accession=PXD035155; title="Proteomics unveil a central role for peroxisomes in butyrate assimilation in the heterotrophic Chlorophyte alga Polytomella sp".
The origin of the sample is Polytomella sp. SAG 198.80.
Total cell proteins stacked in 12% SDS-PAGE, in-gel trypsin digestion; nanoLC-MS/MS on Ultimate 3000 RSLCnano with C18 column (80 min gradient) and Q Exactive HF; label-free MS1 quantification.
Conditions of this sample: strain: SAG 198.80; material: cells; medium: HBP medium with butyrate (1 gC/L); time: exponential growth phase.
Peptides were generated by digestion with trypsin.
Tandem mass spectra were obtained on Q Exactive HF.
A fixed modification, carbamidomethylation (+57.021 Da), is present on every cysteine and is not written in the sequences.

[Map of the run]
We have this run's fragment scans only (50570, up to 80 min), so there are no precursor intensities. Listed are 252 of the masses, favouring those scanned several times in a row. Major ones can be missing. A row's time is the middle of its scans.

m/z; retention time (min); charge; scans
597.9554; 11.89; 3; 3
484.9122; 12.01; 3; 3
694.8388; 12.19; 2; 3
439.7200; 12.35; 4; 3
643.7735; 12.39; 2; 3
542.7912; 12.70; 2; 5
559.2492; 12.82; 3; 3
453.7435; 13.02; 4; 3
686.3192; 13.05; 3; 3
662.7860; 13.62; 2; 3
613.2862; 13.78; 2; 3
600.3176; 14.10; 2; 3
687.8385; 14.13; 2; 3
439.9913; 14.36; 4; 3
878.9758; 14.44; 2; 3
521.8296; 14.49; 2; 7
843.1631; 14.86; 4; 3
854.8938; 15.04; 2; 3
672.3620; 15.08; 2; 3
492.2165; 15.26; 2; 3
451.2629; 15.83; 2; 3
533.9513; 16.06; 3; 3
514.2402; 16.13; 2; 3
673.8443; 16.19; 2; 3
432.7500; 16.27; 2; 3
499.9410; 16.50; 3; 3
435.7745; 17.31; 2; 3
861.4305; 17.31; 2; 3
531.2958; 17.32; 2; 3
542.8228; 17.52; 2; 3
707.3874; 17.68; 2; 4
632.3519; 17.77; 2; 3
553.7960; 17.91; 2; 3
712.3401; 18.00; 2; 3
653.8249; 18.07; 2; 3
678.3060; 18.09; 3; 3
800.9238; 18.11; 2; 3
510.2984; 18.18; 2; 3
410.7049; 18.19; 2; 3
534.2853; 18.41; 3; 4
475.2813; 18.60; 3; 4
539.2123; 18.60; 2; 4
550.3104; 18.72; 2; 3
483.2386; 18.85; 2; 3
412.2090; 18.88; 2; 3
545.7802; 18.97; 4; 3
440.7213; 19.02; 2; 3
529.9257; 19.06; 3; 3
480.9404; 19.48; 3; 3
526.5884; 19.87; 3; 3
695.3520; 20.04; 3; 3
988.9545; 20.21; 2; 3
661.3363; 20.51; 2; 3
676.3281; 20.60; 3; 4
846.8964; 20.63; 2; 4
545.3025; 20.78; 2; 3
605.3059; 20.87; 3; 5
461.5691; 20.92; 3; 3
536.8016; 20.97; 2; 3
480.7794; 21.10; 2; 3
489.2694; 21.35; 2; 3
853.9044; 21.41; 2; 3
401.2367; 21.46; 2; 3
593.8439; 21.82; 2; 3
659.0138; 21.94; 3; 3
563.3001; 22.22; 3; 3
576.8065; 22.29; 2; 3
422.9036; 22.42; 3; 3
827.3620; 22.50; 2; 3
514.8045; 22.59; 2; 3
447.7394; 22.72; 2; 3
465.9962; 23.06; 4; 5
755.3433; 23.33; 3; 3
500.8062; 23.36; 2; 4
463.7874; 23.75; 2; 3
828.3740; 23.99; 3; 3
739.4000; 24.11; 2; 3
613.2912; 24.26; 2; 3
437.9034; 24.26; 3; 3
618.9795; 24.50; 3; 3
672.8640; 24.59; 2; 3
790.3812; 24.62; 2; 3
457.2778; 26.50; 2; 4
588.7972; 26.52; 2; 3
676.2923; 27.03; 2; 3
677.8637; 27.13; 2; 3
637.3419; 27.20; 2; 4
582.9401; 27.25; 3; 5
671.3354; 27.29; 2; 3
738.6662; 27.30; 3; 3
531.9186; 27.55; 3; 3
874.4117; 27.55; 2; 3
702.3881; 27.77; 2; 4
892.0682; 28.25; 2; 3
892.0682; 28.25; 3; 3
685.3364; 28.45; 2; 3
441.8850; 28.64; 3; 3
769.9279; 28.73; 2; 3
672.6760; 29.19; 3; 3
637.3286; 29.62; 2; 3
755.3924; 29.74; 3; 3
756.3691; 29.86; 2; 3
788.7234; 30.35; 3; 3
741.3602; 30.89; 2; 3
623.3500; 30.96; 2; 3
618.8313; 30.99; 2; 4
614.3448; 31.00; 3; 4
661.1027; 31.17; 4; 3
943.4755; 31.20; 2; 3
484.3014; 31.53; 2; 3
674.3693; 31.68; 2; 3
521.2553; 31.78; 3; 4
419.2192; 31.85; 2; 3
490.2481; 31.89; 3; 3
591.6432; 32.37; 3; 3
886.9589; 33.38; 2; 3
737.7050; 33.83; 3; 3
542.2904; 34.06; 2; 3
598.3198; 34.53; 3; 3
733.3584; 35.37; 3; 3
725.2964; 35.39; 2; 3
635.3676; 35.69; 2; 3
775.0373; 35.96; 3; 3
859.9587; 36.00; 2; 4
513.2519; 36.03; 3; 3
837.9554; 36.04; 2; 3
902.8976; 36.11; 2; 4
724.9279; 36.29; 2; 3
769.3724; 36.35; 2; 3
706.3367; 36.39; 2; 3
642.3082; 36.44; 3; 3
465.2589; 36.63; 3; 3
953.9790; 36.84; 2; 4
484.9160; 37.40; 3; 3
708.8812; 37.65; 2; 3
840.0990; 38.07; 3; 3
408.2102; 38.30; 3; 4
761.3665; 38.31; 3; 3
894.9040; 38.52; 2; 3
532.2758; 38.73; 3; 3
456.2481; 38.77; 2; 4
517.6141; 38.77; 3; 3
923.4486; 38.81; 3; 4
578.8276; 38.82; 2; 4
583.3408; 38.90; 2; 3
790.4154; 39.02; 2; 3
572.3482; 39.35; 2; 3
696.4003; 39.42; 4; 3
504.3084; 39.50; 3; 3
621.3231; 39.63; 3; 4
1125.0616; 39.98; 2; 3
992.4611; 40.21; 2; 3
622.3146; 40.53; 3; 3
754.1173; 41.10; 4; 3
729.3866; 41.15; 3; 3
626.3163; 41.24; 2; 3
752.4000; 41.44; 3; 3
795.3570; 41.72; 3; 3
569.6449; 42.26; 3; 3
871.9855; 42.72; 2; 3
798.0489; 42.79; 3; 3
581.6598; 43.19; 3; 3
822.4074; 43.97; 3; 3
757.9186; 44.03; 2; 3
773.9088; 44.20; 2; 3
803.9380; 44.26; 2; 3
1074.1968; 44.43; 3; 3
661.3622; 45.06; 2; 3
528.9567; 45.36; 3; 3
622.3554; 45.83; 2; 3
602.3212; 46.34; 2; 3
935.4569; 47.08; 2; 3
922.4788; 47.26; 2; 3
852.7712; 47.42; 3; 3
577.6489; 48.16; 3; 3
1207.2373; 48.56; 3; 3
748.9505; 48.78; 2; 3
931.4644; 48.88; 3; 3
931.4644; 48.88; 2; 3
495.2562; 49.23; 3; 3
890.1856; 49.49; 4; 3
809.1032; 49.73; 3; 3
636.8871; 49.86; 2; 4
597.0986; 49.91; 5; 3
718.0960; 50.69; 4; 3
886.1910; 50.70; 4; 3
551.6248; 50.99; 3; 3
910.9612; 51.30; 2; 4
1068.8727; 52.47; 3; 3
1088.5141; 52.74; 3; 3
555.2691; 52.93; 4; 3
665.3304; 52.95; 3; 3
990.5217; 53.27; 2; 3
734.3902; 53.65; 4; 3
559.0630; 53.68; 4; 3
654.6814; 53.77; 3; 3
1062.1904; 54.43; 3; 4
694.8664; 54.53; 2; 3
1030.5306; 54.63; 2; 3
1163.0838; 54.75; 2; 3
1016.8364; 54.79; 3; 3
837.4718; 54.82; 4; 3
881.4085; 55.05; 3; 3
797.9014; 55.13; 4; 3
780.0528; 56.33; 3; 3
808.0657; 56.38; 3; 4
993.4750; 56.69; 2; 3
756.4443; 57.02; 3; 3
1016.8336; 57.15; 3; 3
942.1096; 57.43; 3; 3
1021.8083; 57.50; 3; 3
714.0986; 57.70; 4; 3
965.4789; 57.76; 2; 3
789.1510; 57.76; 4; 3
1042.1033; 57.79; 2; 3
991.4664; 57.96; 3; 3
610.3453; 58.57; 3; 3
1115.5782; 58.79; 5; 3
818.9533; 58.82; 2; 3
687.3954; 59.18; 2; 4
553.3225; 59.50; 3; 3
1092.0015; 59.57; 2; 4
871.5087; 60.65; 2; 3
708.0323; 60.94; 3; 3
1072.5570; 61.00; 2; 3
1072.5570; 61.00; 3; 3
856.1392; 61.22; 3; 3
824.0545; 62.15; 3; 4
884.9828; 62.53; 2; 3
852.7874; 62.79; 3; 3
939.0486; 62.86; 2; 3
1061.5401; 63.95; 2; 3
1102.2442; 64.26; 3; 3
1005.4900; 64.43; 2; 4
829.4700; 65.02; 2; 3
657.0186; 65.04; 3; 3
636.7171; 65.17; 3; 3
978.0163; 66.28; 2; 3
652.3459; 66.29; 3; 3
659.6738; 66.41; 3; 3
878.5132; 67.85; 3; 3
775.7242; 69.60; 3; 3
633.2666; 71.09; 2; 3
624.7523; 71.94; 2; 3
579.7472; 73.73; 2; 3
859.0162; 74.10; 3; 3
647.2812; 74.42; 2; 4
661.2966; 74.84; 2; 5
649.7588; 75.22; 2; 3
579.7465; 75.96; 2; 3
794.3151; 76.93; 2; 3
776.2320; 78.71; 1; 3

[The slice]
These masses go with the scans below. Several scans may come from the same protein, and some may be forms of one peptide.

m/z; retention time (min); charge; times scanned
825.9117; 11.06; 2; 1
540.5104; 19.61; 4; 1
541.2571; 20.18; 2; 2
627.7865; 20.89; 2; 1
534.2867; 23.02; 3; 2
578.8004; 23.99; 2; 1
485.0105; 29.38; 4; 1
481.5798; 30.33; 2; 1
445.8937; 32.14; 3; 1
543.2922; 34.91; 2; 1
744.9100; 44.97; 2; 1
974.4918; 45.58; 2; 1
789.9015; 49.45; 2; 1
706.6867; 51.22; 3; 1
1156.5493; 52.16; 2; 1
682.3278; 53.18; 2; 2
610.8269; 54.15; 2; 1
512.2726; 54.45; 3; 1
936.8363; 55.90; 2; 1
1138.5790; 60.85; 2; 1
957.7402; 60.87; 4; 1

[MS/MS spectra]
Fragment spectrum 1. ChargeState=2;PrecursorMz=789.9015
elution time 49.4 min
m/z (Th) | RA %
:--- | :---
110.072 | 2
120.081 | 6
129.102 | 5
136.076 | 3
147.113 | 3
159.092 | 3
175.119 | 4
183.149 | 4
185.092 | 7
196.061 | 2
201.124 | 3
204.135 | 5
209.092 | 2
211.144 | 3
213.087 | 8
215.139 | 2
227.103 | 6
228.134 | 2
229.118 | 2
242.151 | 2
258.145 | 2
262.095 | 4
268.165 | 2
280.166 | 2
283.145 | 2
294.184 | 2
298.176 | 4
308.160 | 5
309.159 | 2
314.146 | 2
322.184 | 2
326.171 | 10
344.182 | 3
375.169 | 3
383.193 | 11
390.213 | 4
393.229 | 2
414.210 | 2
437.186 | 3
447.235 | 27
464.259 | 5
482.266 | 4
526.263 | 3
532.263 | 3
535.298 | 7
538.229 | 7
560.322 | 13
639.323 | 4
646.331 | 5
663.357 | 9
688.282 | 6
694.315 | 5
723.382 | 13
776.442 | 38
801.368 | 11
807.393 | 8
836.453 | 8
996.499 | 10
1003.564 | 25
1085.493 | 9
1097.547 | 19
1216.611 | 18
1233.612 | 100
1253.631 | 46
Proposed peptide: DPIGVTCLYIGWGK
Estimated probability: 0.99
Not ruled out: none
Protein: Glutamine amidotransferase type-2 domain-containing protein (PPAR00522_LOCUS8128, A0A7S0UXR1, Polytomella parva)
Assignments: y1-H2O = 129.102 | imm Y = 136.076 | y1 = 147.113 | imm W = 159.092 | a2 = 185.092 | y2 = 204.135 | b2 = 213.087 | GVT internal = 258.145 | PIG internal = 268.165 | a3 = 298.176 | b3-H2O = 308.160 | b3 = 326.171 | TCL internal = 375.169 | b4 = 383.193 | y3 = 390.213 | CLY internal = 437.186 | y4 = 447.235 | b5 = 482.266 | TCLY internal = 538.229 | y5 = 560.322 | y6 = 723.382 | y8 = 996.499 | y9 = 1097.547 | y11 = 1253.631

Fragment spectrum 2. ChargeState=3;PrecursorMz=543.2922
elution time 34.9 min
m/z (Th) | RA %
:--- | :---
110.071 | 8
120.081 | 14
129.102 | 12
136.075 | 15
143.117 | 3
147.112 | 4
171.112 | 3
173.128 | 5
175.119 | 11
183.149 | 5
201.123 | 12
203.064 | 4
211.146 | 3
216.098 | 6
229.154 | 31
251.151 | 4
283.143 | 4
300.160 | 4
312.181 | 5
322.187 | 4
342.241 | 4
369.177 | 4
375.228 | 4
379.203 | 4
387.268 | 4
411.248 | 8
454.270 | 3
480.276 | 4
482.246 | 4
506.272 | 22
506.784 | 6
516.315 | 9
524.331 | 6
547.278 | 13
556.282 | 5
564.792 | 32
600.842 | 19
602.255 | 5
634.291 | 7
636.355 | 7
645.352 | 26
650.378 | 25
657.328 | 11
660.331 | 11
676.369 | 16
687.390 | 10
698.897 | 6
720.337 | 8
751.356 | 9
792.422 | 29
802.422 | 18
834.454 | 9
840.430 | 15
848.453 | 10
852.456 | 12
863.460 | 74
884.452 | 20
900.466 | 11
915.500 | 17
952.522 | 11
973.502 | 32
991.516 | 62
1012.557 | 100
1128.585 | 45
Proposed peptide: TNVAIHQAFEELVR via the M+1 peak
Estimated probability: 0.99
Not ruled out: none
Protein: Ras-related protein Rab-18 (PPAR00522_LOCUS18782, A0A7S0VLT9, Polytomella parva)
Assignments: imm H = 110.071 | imm F = 120.081 | VA-CO internal = 143.117 | VA internal = 171.112 | y1 = 175.119 | b2 = 216.098 | IH internal = 251.151 | AIH internal = 322.187 | b4-NH3 = 369.177 | y3 = 387.268 | y4 = 516.315 | b10-H2O++ = 547.278 | b10++ = 556.282 | y9++ = 564.792 | b6 = 636.355 | y5 = 645.352 | y6 = 792.422 | y7 = 863.460 | y8-H2O = 973.502 | y8 = 991.516 | y9 = 1128.585

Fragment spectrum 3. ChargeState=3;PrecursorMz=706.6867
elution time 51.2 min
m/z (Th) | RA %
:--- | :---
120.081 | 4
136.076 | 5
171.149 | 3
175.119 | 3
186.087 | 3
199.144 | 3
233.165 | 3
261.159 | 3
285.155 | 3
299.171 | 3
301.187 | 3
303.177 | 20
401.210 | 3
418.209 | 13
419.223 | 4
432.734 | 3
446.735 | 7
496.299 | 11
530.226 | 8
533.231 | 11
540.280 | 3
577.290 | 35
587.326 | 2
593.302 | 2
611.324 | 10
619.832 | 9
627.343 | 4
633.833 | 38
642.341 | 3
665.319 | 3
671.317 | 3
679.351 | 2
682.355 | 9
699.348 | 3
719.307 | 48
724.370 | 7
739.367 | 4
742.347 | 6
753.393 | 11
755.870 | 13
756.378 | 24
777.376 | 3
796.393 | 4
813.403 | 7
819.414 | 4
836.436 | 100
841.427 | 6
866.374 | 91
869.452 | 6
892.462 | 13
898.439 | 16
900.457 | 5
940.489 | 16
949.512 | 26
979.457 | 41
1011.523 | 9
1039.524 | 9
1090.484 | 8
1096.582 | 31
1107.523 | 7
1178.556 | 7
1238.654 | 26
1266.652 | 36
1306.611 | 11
Proposed peptide: VVMGPGTGLGAAQLFWDDQR
Estimated probability: 0.99
Not ruled out: none
Protein: Glucokinase (PPAR00522_LOCUS4060, A0A7S0UVV6, Polytomella parva)
Assignments: imm F = 120.081 | a2 = 171.149 | y1 = 175.119 | b2 = 199.144 | GLGA internal = 299.171 | y2 = 303.177 | y3 = 418.209 | y4 = 533.231 | b8 = 699.348 | y5 = 719.307 | y6 = 866.374 | b10 = 869.452 | b11 = 940.489 | y7 = 979.457 | b12 = 1011.523 | y8-NH3 = 1090.484 | y8 = 1107.523 | y9 = 1178.556 | y11 = 1306.611
Further peaks fit a co-eluting peptide: VLREEQHFNLPM(+15.99)LGDYAVGQLFLPQDAHLR/5 at m/z 705.36, with y4 = 496.299 | y5 = 611.324 | b5 = 627.343 | y7 = 836.436 | b7 = 892.462 | b8 = 1039.524 | y9 = 1096.582 | b10 = 1266.652

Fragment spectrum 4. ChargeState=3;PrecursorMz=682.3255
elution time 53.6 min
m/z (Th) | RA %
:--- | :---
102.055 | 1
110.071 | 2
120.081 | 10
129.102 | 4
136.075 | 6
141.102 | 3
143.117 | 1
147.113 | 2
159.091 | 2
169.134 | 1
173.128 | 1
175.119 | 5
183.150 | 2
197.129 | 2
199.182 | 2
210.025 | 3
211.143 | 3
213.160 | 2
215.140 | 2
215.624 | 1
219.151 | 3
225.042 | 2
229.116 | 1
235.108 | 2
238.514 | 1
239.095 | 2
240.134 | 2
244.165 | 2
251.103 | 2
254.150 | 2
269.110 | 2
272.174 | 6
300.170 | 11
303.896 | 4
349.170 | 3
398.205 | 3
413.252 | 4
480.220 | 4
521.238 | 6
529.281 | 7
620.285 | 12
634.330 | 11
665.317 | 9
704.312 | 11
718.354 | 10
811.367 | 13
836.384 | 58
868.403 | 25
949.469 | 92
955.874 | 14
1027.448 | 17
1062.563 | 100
Proposed peptide: no peptide assigned

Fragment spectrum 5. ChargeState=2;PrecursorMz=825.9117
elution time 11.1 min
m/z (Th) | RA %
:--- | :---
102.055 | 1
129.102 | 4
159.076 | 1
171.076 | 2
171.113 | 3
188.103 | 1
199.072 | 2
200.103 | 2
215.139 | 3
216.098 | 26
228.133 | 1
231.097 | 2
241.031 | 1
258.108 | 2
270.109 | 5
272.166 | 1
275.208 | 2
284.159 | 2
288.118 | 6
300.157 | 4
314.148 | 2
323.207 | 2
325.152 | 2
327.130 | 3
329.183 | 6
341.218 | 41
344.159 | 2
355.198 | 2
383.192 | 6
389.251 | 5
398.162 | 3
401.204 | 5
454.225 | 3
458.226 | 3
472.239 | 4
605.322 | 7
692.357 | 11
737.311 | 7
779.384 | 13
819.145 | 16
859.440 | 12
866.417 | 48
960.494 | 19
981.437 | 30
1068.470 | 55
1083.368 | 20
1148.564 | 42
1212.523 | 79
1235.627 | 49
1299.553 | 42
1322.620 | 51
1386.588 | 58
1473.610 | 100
Proposed peptide: TNISSSTTSTASTAPPK
Estimated probability: 0.90
Not ruled out: none
Protein: ATP adenylyltransferase (PPAR00522_LOCUS15695, A0A7S0YL58, Polytomella parva)
Assignments: y1-H2O = 129.102 | a2 = 188.103 | b2-NH3 = 199.072 | b2 = 216.098 | y3-H2O = 323.207 | b3 = 329.183 | y3 = 341.218 | y10-NH3++ = 472.239 | y9 = 859.440 | y10 = 960.494 | y12 = 1148.564 | y13 = 1235.627 | y14 = 1322.620

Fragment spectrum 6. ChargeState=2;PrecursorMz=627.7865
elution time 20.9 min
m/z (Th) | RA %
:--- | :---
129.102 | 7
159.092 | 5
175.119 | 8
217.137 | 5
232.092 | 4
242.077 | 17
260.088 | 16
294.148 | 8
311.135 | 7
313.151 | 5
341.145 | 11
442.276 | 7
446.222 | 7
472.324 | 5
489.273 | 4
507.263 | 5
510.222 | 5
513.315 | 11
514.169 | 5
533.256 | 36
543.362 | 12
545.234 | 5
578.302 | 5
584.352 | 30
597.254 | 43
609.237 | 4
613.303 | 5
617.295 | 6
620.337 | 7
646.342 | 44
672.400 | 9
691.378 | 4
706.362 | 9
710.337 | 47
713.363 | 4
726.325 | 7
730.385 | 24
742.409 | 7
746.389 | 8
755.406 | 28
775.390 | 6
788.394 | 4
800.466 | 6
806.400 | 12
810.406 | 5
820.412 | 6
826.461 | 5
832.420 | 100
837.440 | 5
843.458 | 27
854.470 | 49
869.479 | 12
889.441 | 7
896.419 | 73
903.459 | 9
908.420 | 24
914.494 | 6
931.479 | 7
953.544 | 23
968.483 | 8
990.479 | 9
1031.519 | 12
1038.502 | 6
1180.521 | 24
Proposed peptide: DGSVWLSSEM(+15.99)K
Estimated probability: 0.99
Not ruled out: none
Protein: Glutamine amidotransferase type-2 domain-containing protein (PPAR00522_LOCUS8128, A0A7S0UXR1, Polytomella parva)
Assignments: y1-H2O = 129.102 | imm W = 159.092 | a3 = 232.092 | b3-H2O = 242.077 | b3 = 260.088 | y2 = 294.148 | b4-H2O = 341.145 | y4-CH4SO = 446.222 | y4 = 510.222 | y5-CH4SO = 533.256 | b5 = 545.234 | y5 = 597.254 | y6-CH4SO = 646.342 | y6 = 710.337 | y7-CH4SO = 832.420 | y7 = 896.419

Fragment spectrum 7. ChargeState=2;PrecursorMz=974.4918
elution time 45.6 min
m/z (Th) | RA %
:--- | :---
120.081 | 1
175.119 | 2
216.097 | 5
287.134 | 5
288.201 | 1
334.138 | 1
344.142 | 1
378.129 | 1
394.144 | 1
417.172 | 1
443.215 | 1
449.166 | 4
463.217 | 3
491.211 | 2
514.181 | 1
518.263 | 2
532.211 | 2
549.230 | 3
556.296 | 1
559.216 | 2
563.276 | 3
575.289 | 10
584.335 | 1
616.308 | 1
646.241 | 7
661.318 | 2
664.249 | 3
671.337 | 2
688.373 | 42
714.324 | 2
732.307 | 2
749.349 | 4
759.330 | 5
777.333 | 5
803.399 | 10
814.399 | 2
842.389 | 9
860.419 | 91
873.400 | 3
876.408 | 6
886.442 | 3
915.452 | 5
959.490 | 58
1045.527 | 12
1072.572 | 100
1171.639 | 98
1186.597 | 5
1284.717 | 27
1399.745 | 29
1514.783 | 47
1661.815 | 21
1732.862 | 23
Proposed peptide: SQAFDDIVLVGDIGGTNAR
Estimated probability: 0.99
Not ruled out: none
Protein: Glucokinase (PPAR00522_LOCUS4060, A0A7S0UVV6, Polytomella parva)
Assignments: imm F = 120.081 | y1 = 175.119 | b2 = 216.097 | b3 = 287.134 | AFD internal = 334.138 | DDI internal = 344.142 | FDD internal = 378.129 | b4-NH3 = 417.172 | DDIV internal = 443.215 | AFDD internal = 449.166 | FDDI internal = 491.211 | y5 = 518.263 | b5 = 549.230 | y6 = 575.289 | b6-H2O = 646.241 | b6 = 664.249 | y7 = 688.373 | a7 = 749.349 | b7-H2O = 759.330 | b7 = 777.333 | y8 = 803.399 | y9 = 860.419 | b8 = 876.408 | y10 = 959.490 | y11 = 1072.572 | y12 = 1171.639 | y13 = 1284.717 | y14 = 1399.745 | y15 = 1514.783

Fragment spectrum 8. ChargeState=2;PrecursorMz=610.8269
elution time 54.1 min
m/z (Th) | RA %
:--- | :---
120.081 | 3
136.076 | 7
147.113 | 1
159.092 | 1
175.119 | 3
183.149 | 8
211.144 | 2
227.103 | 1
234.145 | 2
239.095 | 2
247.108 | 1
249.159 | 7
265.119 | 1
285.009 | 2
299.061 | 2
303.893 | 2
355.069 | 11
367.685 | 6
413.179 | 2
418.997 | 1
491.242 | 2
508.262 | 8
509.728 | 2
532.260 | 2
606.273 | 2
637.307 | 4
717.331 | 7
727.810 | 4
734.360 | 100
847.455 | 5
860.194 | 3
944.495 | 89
Proposed peptide: YLPIPEWFR
Estimated probability: 0.99
Not ruled out: none
Protein: Cytochrome P450 (PPAR00522_LOCUS7550, A0A7S0YBK6, Polytomella parva)
Assignments: imm F = 120.081 | imm Y = 136.076 | imm W = 159.092 | y1 = 175.119 | LP-CO internal = 183.149 | LP internal = 211.144 | PE internal = 227.103 | a2 = 249.159 | y5++ = 367.685 | PEW internal = 413.179 | y3-NH3 = 491.242 | y3 = 508.262 | y4 = 637.307 | y5-NH3 = 717.331 | y5 = 734.360 | y7 = 944.495

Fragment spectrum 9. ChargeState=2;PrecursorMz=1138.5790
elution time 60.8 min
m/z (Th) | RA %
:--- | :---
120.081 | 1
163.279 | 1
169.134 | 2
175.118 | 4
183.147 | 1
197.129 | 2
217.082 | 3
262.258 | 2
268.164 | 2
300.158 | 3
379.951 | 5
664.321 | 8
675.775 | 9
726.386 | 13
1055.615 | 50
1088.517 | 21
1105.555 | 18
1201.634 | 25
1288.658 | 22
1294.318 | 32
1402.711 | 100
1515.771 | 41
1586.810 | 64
Proposed peptide: SEFAGPVALNSLQYAGTFFVR via the M+2 peak
Estimated probability: 0.90
Not ruled out: none
Protein: ATP adenylyltransferase (PPAR00522_LOCUS15695, A0A7S0YL58, Polytomella parva)
Assignments: imm F = 120.081 | PV-CO internal = 169.134 | y1 = 175.118 | PV internal = 197.129 | b2 = 217.082 | PVA internal = 268.164 | y6 = 726.386 | y10 = 1201.634 | y11 = 1288.658 | y12 = 1402.711 | y13 = 1515.771 | y14 = 1586.810

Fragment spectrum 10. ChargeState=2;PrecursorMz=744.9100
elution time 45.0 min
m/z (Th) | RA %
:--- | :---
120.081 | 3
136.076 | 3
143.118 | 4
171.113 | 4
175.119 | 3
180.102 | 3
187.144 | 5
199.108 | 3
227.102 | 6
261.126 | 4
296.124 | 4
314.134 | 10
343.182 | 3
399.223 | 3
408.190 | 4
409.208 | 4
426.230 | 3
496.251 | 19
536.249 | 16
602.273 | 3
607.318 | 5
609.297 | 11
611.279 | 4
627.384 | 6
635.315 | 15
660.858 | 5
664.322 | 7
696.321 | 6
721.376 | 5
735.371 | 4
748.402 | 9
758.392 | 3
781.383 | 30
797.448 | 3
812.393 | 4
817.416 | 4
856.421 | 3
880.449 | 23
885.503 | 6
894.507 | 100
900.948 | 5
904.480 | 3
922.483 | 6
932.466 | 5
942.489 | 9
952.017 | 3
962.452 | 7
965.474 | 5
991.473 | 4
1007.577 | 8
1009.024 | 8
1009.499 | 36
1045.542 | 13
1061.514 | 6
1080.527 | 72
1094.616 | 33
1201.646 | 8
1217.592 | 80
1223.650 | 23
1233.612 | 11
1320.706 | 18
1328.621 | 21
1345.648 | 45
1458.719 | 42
Proposed peptide: PAPESLPYFQVLK
Estimated probability: 0.98
Not ruled out: none
Protein: Uncharacterized protein (PPAR00522_LOCUS6965, A0A7S0UZT2, Polytomella parva)
Assignments: imm F = 120.081 | imm Y = 136.076 | PES-H2O internal = 296.124 | PES internal = 314.134 | y6++ = 399.223 | PYF internal = 408.190 | PYFQ internal = 536.249 | PYFQV internal = 635.315 | y11++ = 660.858 | y6 = 797.448 | y7 = 894.507 | y8 = 1007.577 | y9 = 1094.616 | y10 = 1223.650 | y11 = 1320.706

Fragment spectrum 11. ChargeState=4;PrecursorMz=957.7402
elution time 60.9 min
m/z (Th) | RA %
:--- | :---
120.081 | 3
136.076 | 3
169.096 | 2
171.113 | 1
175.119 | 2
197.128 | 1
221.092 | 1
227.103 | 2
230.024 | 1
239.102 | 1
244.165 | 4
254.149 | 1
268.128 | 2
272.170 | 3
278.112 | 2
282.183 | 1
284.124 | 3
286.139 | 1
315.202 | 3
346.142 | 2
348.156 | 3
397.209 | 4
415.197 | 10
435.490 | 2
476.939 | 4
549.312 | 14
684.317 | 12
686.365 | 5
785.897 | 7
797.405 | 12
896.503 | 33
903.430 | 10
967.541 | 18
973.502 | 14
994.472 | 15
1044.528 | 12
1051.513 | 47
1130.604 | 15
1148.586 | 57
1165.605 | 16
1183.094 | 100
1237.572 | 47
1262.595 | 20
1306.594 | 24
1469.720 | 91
Proposed peptide: VALLNDFEAVGYGIPALDATDLVCLNDAPIHPHAPK via the M+1 peak
Estimated probability: 0.75
Not ruled out: VALLN(+0.98)DFEAVGYGIPALDATDLVCLNDAPIHPHAPK (0.15)
The 1 Da shift has two readings: isotope or deamidation.
Protein: Glucokinase (PPAR00522_LOCUS4060, A0A7S0UVV6, Polytomella parva)
Assignments for the leading candidate: imm F = 120.081 | imm Y = 136.076 | PA internal = 169.096 | b2 = 171.113 | GY internal = 221.092 | y2 = 244.165 | GYG internal = 278.112 | DAP internal = 284.124 | y3 = 315.202 | FEA internal = 348.156 | PALD internal = 397.209 | y5 = 549.312 | y6 = 686.365 | y8 = 896.503 | y9 = 967.541 | b9 = 973.502 | y22++ = 1183.094 | y13 = 1469.720

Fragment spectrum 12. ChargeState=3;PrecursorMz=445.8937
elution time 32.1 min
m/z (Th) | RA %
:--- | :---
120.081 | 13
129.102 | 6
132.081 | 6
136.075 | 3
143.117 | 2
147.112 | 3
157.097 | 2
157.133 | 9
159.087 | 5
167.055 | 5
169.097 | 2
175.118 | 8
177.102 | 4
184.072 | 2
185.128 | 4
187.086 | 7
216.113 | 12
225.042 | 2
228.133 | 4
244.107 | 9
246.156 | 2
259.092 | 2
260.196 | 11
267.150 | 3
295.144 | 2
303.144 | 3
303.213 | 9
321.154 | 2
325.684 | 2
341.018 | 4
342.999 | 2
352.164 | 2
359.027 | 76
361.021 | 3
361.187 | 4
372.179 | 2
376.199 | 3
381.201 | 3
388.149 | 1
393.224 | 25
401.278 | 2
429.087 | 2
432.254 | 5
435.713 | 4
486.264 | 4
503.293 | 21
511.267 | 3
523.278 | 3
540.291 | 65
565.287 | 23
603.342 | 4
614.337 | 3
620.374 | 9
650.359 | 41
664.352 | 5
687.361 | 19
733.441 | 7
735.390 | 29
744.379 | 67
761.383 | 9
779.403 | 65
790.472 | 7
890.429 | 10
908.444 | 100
Proposed peptide: GWALEEFAEKR
Estimated probability: 0.99
Not ruled out: none
Protein: Uncharacterized protein (PPAR00522_LOCUS4017, A0A7S0US36, Polytomella parva)
Assignments: imm F = 120.081 | AL-CO internal = 157.133 | y1 = 175.118 | AL internal = 185.128 | a2 = 216.113 | b2 = 244.107 | EE internal = 259.092 | y2 = 303.213 | y5++ = 325.684 | LEE internal = 372.179 | y6-H2O++ = 381.201 | y3 = 432.254 | y4-NH3 = 486.264 | y4 = 503.293 | y8++ = 511.267 | y5 = 650.359 | y6 = 779.403 | y7-H2O = 890.429 | y7 = 908.444

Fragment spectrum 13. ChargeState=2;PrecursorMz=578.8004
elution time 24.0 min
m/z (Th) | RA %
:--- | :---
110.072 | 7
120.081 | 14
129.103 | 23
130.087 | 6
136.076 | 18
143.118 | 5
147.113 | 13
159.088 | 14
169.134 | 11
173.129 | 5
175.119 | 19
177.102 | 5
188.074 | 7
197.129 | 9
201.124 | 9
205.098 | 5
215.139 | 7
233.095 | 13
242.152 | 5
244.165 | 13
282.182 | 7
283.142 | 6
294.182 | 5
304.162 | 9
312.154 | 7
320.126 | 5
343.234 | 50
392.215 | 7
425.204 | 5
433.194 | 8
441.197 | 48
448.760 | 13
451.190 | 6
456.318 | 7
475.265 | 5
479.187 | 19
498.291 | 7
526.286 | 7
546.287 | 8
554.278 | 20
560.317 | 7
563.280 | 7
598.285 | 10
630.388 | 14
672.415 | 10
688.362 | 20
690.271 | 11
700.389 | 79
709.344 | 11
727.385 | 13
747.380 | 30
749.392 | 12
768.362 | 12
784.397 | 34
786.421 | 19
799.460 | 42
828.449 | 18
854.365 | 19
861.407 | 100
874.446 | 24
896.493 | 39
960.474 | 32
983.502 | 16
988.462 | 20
Proposed peptide: MEPVDEIPVK
Estimated probability: 0.95
Not ruled out: none
Protein: Uncharacterized protein (PPAR00522_LOCUS6965, A0A7S0UZT2, Polytomella parva)
Assignments: y1-H2O = 129.103 | y1-NH3 = 130.087 | y1 = 147.113 | a2 = 233.095 | PVD internal = 312.154 | y3 = 343.234 | EPVD internal = 441.197 | y8++ = 448.760 | y4 = 456.318 | PVDEI internal = 554.278 | y6 = 700.389 | y7 = 799.460

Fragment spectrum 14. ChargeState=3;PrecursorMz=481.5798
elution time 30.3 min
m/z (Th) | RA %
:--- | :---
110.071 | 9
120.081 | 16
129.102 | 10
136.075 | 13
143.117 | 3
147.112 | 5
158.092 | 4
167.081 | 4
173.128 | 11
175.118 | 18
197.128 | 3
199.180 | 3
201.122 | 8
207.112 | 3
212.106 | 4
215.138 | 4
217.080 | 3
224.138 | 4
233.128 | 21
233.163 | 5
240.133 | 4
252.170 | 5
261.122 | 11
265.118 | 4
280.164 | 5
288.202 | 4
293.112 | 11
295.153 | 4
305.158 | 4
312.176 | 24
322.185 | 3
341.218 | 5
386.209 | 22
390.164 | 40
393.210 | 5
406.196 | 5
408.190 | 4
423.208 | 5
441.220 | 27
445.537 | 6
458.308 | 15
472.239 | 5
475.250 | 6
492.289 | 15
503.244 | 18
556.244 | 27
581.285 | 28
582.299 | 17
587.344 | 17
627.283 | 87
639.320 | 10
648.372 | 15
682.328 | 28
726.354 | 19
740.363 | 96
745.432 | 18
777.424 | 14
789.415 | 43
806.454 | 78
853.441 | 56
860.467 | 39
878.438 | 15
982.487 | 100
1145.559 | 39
Proposed peptide: LSPYEILADEHR
Estimated probability: 0.99
Not ruled out: none
Protein: Uncharacterized protein (PPAR00522_LOCUS4017, A0A7S0US36, Polytomella parva)
Assignments: imm H = 110.071 | imm Y = 136.075 | y1-NH3 = 158.092 | a2 = 173.128 | y1 = 175.118 | b2 = 201.122 | y3-H2O++ = 212.106 | PY-CO internal = 233.128 | PY internal = 261.122 | YE-CO internal = 265.118 | b3-H2O = 280.164 | YE internal = 293.112 | y2-NH3 = 295.153 | y2 = 312.176 | PYE internal = 390.164 | YEI internal = 406.196 | y3-H2O = 423.208 | y3 = 441.220 | PYEI internal = 503.244 | y4 = 556.244 | y5 = 627.283 | y6 = 740.363 | y7 = 853.441 | y8 = 982.487 | y9 = 1145.559

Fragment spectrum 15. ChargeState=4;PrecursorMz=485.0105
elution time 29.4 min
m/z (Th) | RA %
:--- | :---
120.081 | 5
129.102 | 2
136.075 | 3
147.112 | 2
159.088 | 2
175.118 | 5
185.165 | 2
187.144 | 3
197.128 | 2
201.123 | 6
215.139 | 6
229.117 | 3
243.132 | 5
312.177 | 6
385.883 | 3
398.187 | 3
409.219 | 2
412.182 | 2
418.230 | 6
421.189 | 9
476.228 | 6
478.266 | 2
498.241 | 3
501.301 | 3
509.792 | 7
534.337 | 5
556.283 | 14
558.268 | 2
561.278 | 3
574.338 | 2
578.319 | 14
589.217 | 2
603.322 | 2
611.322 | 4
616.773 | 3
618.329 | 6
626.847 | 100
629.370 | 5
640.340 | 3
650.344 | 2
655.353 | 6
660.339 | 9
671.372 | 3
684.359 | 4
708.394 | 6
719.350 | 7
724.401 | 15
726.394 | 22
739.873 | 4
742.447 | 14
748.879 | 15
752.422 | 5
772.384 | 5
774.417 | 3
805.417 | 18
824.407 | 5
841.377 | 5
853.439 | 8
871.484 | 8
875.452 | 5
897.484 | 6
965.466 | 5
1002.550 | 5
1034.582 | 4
Proposed peptide: VEVLEDPHNRVDFVLR
Estimated probability: 0.99
Not ruled out: none
Protein: ATP adenylyltransferase (PPAR00522_LOCUS15695, A0A7S0YL58, Polytomella parva)
Assignments: imm F = 120.081 | y1 = 175.118 | a2 = 201.123 | b2 = 229.117 | y9+++ = 385.883 | y10+++ = 418.230 | y8++ = 509.792 | y4 = 534.337 | y9++ = 578.319 | y10-NH3++ = 618.329 | y10++ = 626.847 | y11++ = 684.359 | PHNRVD internal = 719.350 | y12-H2O++ = 739.873 | y12++ = 748.879 | y13++ = 805.417
Further peaks fit a co-eluting peptide: EIAVFAYR/2 at m/z 484.76, with b2 = 243.132 | y3 = 409.219 | y4 = 556.283 | y5 = 655.353 | y6 = 726.394

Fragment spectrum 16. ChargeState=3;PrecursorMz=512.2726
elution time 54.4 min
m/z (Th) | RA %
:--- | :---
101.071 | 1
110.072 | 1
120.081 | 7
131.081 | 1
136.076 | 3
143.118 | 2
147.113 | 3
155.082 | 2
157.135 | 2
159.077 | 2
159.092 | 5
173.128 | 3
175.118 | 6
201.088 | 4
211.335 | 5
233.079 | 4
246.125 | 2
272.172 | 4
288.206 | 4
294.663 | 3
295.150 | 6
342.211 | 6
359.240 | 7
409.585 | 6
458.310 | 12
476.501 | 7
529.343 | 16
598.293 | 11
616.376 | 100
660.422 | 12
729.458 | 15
Proposed peptide: GAAEFGSWISAVALR
Estimated probability: 0.99
Not ruled out: none
Protein: Uncharacterized protein (PPAR00522_LOCUS4017, A0A7S0US36, Polytomella parva)
Assignments: a2 = 101.071 | imm F = 120.081 | SA-CO internal = 131.081 | SA internal = 159.077 | imm W = 159.092 | y1 = 175.118 | AE internal = 201.088 | y2 = 288.206 | y3-NH3 = 342.211 | y3 = 359.240 | y4 = 458.310 | y5 = 529.343 | y6 = 616.376 | y7 = 729.458

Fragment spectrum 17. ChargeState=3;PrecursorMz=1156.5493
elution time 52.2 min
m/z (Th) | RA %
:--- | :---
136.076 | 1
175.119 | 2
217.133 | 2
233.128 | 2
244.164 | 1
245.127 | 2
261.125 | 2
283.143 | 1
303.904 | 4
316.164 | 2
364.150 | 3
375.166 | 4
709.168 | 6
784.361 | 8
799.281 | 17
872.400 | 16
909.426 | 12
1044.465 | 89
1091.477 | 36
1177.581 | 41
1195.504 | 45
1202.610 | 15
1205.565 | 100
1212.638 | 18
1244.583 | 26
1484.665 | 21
Proposed peptide: AVDRDSVEYGLPYNTPFAVQSLPYCCFAVK via the M+1 peak
Estimated probability: 0.35
Not ruled out: AVDRDSVEYGLPYN(+0.98)TPFAVQSLPYCCFAVK (0.20)
The 1 Da shift has two readings: isotope or deamidation.
Protein: ATP adenylyltransferase (PPAR00522_LOCUS15695, A0A7S0YL58, Polytomella parva), if the peptide is right
Assignments for the leading candidate: imm Y = 136.076 | PF-CO internal = 217.133 | PY-CO internal = 233.128 | PF internal = 245.127 | PY internal = 261.125 | PFA internal = 316.164 | PYN internal = 375.166 | y6 = 784.361 | b8 = 872.400 | y8 = 1044.465 | a11 = 1177.581 | b11 = 1205.565 | y10 = 1244.583

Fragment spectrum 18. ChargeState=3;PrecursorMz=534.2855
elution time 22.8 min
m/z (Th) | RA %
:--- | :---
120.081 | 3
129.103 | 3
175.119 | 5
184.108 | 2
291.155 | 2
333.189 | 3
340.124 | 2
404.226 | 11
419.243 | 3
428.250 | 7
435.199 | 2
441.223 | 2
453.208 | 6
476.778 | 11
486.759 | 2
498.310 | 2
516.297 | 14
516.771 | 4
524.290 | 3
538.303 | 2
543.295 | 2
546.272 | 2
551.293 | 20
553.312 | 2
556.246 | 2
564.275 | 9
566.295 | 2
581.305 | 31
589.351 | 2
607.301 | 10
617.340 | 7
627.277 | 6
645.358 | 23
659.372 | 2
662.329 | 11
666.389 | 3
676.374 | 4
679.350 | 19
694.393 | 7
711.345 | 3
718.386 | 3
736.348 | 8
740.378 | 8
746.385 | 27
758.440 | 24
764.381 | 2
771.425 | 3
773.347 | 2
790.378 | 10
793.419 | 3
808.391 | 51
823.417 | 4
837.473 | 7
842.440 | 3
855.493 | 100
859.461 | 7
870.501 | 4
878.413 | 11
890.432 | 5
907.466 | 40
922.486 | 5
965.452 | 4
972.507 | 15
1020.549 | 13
Proposed peptide: RLSPYEILADEHR via the M+2 peak
Estimated probability: 0.85
Not ruled out: none
Protein: Uncharacterized protein (PPAR00522_LOCUS4017, A0A7S0US36, Polytomella parva)
Assignments: y1 = 175.119 | y3 = 441.223 | y4 = 556.246 | y9-H2O++ = 564.275 | b5 = 617.340 | y5 = 627.277 | a6 = 718.386 | y6 = 740.378 | b6 = 746.385 | b7-NH3 = 842.440 | b7 = 859.461 | y8-NH3 = 965.452

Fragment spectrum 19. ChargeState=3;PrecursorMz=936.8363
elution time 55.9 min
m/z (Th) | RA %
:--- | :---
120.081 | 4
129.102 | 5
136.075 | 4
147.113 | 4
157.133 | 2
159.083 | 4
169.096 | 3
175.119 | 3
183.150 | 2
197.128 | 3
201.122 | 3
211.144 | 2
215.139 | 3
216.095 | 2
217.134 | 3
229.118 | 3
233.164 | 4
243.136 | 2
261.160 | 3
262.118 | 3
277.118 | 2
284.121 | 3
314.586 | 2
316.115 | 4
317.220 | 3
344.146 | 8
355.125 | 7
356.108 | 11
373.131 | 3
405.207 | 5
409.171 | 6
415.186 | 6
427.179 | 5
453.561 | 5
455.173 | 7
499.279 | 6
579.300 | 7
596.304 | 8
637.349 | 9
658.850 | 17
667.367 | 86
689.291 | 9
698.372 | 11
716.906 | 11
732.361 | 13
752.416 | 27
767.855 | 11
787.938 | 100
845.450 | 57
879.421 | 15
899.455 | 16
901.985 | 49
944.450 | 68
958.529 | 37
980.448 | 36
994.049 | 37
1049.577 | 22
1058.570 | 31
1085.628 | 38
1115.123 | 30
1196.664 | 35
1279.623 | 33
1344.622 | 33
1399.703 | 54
Proposed peptide: ADEVYLQ(+0.98)ALLDAAVPPQAPLREQAAR via the M+2 peak
Estimated probability: 0.90
Not ruled out: none
Protein: Uncharacterized protein (PPAR00522_LOCUS4017, A0A7S0US36, Polytomella parva)
Assignments: imm Y = 136.075 | AP internal = 169.096 | y1 = 175.119 | PL-CO internal = 183.150 | VP internal = 197.128 | EV-CO internal = 201.122 | PL internal = 211.144 | EV internal = 229.118 | b3 = 316.115 | DEV internal = 344.146 | b4 = 415.186 | y12-NH3++ = 658.850 | y12++ = 667.367 | y13++ = 716.906 | y14++ = 752.416 | y15++ = 787.938 | y16++ = 845.450 | y17++ = 901.985 | y18++ = 958.529 | y19++ = 994.049 | y20-H2O++ = 1049.577 | y20++ = 1058.570 | y21++ = 1115.123 | y22++ = 1196.664

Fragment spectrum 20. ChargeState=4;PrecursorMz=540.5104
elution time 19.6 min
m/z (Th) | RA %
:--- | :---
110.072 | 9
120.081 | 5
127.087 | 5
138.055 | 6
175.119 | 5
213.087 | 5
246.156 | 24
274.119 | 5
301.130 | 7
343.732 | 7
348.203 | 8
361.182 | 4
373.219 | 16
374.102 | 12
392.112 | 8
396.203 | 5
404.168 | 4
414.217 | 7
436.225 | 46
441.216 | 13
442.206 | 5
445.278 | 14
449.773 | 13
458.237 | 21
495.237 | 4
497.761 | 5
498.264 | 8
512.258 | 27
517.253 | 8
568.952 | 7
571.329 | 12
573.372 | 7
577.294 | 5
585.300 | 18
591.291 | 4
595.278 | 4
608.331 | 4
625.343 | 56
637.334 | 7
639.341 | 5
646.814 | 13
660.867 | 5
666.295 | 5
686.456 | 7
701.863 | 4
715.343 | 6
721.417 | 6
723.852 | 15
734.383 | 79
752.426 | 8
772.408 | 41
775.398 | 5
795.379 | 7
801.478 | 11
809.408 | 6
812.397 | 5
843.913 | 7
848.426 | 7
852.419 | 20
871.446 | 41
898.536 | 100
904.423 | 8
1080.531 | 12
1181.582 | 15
Proposed peptide: GPDWSGLHQTGNHFLAHER
Estimated probability: 0.99
Not ruled out: none
Protein: Glutamine amidotransferase type-2 domain-containing protein (PPAR00522_LOCUS8128, A0A7S0UXR1, Polytomella parva)
Assignments: imm H = 110.072 | imm F = 120.081 | a2 = 127.087 | y1 = 175.119 | y3 = 441.216 | y4-NH3 = 495.237 | y4 = 512.258 | y10++ = 591.291 | y5 = 625.343 | y11-NH3++ = 646.814 | y12-NH3++ = 715.343 | y12++ = 723.852 | y6 = 772.408 | y15-NH3++ = 843.913 | y15++ = 852.419 | y9 = 1080.531 | y10 = 1181.582

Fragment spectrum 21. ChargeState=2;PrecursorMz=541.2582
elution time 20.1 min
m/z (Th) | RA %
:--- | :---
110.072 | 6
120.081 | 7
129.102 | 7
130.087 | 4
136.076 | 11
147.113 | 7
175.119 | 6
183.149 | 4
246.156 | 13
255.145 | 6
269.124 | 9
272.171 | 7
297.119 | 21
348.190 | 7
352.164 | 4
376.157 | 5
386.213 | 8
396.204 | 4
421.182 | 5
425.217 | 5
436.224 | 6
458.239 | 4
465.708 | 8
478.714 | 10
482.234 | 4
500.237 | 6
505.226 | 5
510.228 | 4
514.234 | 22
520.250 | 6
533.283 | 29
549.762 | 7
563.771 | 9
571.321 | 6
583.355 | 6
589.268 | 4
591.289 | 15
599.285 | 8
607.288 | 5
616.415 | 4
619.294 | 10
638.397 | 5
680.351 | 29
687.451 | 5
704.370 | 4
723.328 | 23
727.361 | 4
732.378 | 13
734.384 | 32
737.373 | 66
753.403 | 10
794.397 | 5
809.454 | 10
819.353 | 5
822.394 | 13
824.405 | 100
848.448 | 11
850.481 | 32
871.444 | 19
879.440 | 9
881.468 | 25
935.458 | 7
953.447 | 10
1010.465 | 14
Proposed peptide: AGESGFFNPR
Estimated probability: 0.99
Not ruled out: none
Protein: Uncharacterized protein (PPAR00522_LOCUS4017, A0A7S0US36, Polytomella parva)
Assignments: imm F = 120.081 | y1 = 175.119 | y2-NH3 = 255.145 | y2 = 272.171 | GFF internal = 352.164 | y3 = 386.213 | y4 = 533.283 | y5 = 680.351 | y6 = 737.373 | y7 = 824.405 | y8 = 953.447 | y9 = 1010.465

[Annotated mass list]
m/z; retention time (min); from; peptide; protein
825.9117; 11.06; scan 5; TNISSSTTSTASTAPPK; ATP adenylyltransferase (A0A7S0YL58)
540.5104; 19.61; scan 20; GPDWSGLHQTGNHFLAHER; Glutamine amidotransferase type-2 domain-containing protein (A0A7S0UXR1)
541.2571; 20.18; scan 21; AGESGFFNPR; Uncharacterized protein (A0A7S0US36)
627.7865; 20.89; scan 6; DGSVWLSSEM(+15.99)K; Glutamine amidotransferase type-2 domain-containing protein (A0A7S0UXR1)
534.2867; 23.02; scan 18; RLSPYEILADEHR via the M+2 peak; Uncharacterized protein (A0A7S0US36)
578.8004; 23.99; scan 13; MEPVDEIPVK; Uncharacterized protein (A0A7S0UZT2)
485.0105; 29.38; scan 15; VEVLEDPHNRVDFVLR; ATP adenylyltransferase (A0A7S0YL58)
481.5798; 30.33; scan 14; LSPYEILADEHR; Uncharacterized protein (A0A7S0US36)
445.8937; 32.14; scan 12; GWALEEFAEKR; Uncharacterized protein (A0A7S0US36)
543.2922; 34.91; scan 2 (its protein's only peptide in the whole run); TNVAIHQAFEELVR via the M+1 peak; Ras-related protein Rab-18 (A0A7S0VLT9) (rests on one peptide)
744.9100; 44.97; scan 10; PAPESLPYFQVLK; Uncharacterized protein (A0A7S0UZT2)
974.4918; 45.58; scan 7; SQAFDDIVLVGDIGGTNAR; Glucokinase (A0A7S0UVV6)
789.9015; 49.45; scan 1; DPIGVTCLYIGWGK; Glutamine amidotransferase type-2 domain-containing protein (A0A7S0UXR1)
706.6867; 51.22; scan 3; VVMGPGTGLGAAQLFWDDQR; Glucokinase (A0A7S0UVV6)
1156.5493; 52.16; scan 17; AVDRDSVEYGLPYNTPFAVQSLPYCCFAVK via the M+1 peak (only a guess); ATP adenylyltransferase (A0A7S0YL58), if the peptide is right
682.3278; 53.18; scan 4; no label; -
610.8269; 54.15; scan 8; YLPIPEWFR; Cytochrome P450 (A0A7S0YBK6)
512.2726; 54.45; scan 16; GAAEFGSWISAVALR; Uncharacterized protein (A0A7S0US36)
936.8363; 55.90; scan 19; ADEVYLQ(+0.98)ALLDAAVPPQAPLREQAAR via the M+2 peak; Uncharacterized protein (A0A7S0US36)
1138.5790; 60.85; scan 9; SEFAGPVALNSLQYAGTFFVR via the M+2 peak; ATP adenylyltransferase (A0A7S0YL58)
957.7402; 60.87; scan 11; VALLNDFEAVGYGIPALDATDLVCLNDAPIHPHAPK via the M+1 peak (uncertain); Glucokinase (A0A7S0UVV6)

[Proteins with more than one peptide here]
- Scans 1, 6 and 20: 3 peptides of Glutamine amidotransferase type-2 domain-containing protein (PPAR00522_LOCUS8128, A0A7S0UXR1, Polytomella parva). These scans cover residues 32-50 and 142-166 of its 203 residues.
- Scans 3, 7 and 11: 3 peptides of Glucokinase (PPAR00522_LOCUS4060, A0A7S0UVV6, Polytomella parva). These scans cover residues 46-64 and 149-204 of its 386 residues.
- Scans 5, 9 and 15: 3 peptides of ATP adenylyltransferase (PPAR00522_LOCUS15695, A0A7S0YL58, Polytomella parva). These scans cover residues 34-49, 59-75 and 264-284 of its 355 residues. Scan 17 may belong here too.
- Scans 10 and 13: 2 peptides of Uncharacterized protein (PPAR00522_LOCUS6965, A0A7S0UZT2, Polytomella parva). These scans cover residues 72-84 and 193-202 of its 308 residues.
- Scans 12, 14, 16, 18, 19 and 21: 6 peptides of Uncharacterized protein (PPAR00522_LOCUS4017, A0A7S0US36, Polytomella parva). These scans cover residues 39-53, 82-94, 163-173 and 183-218 of its 313 residues.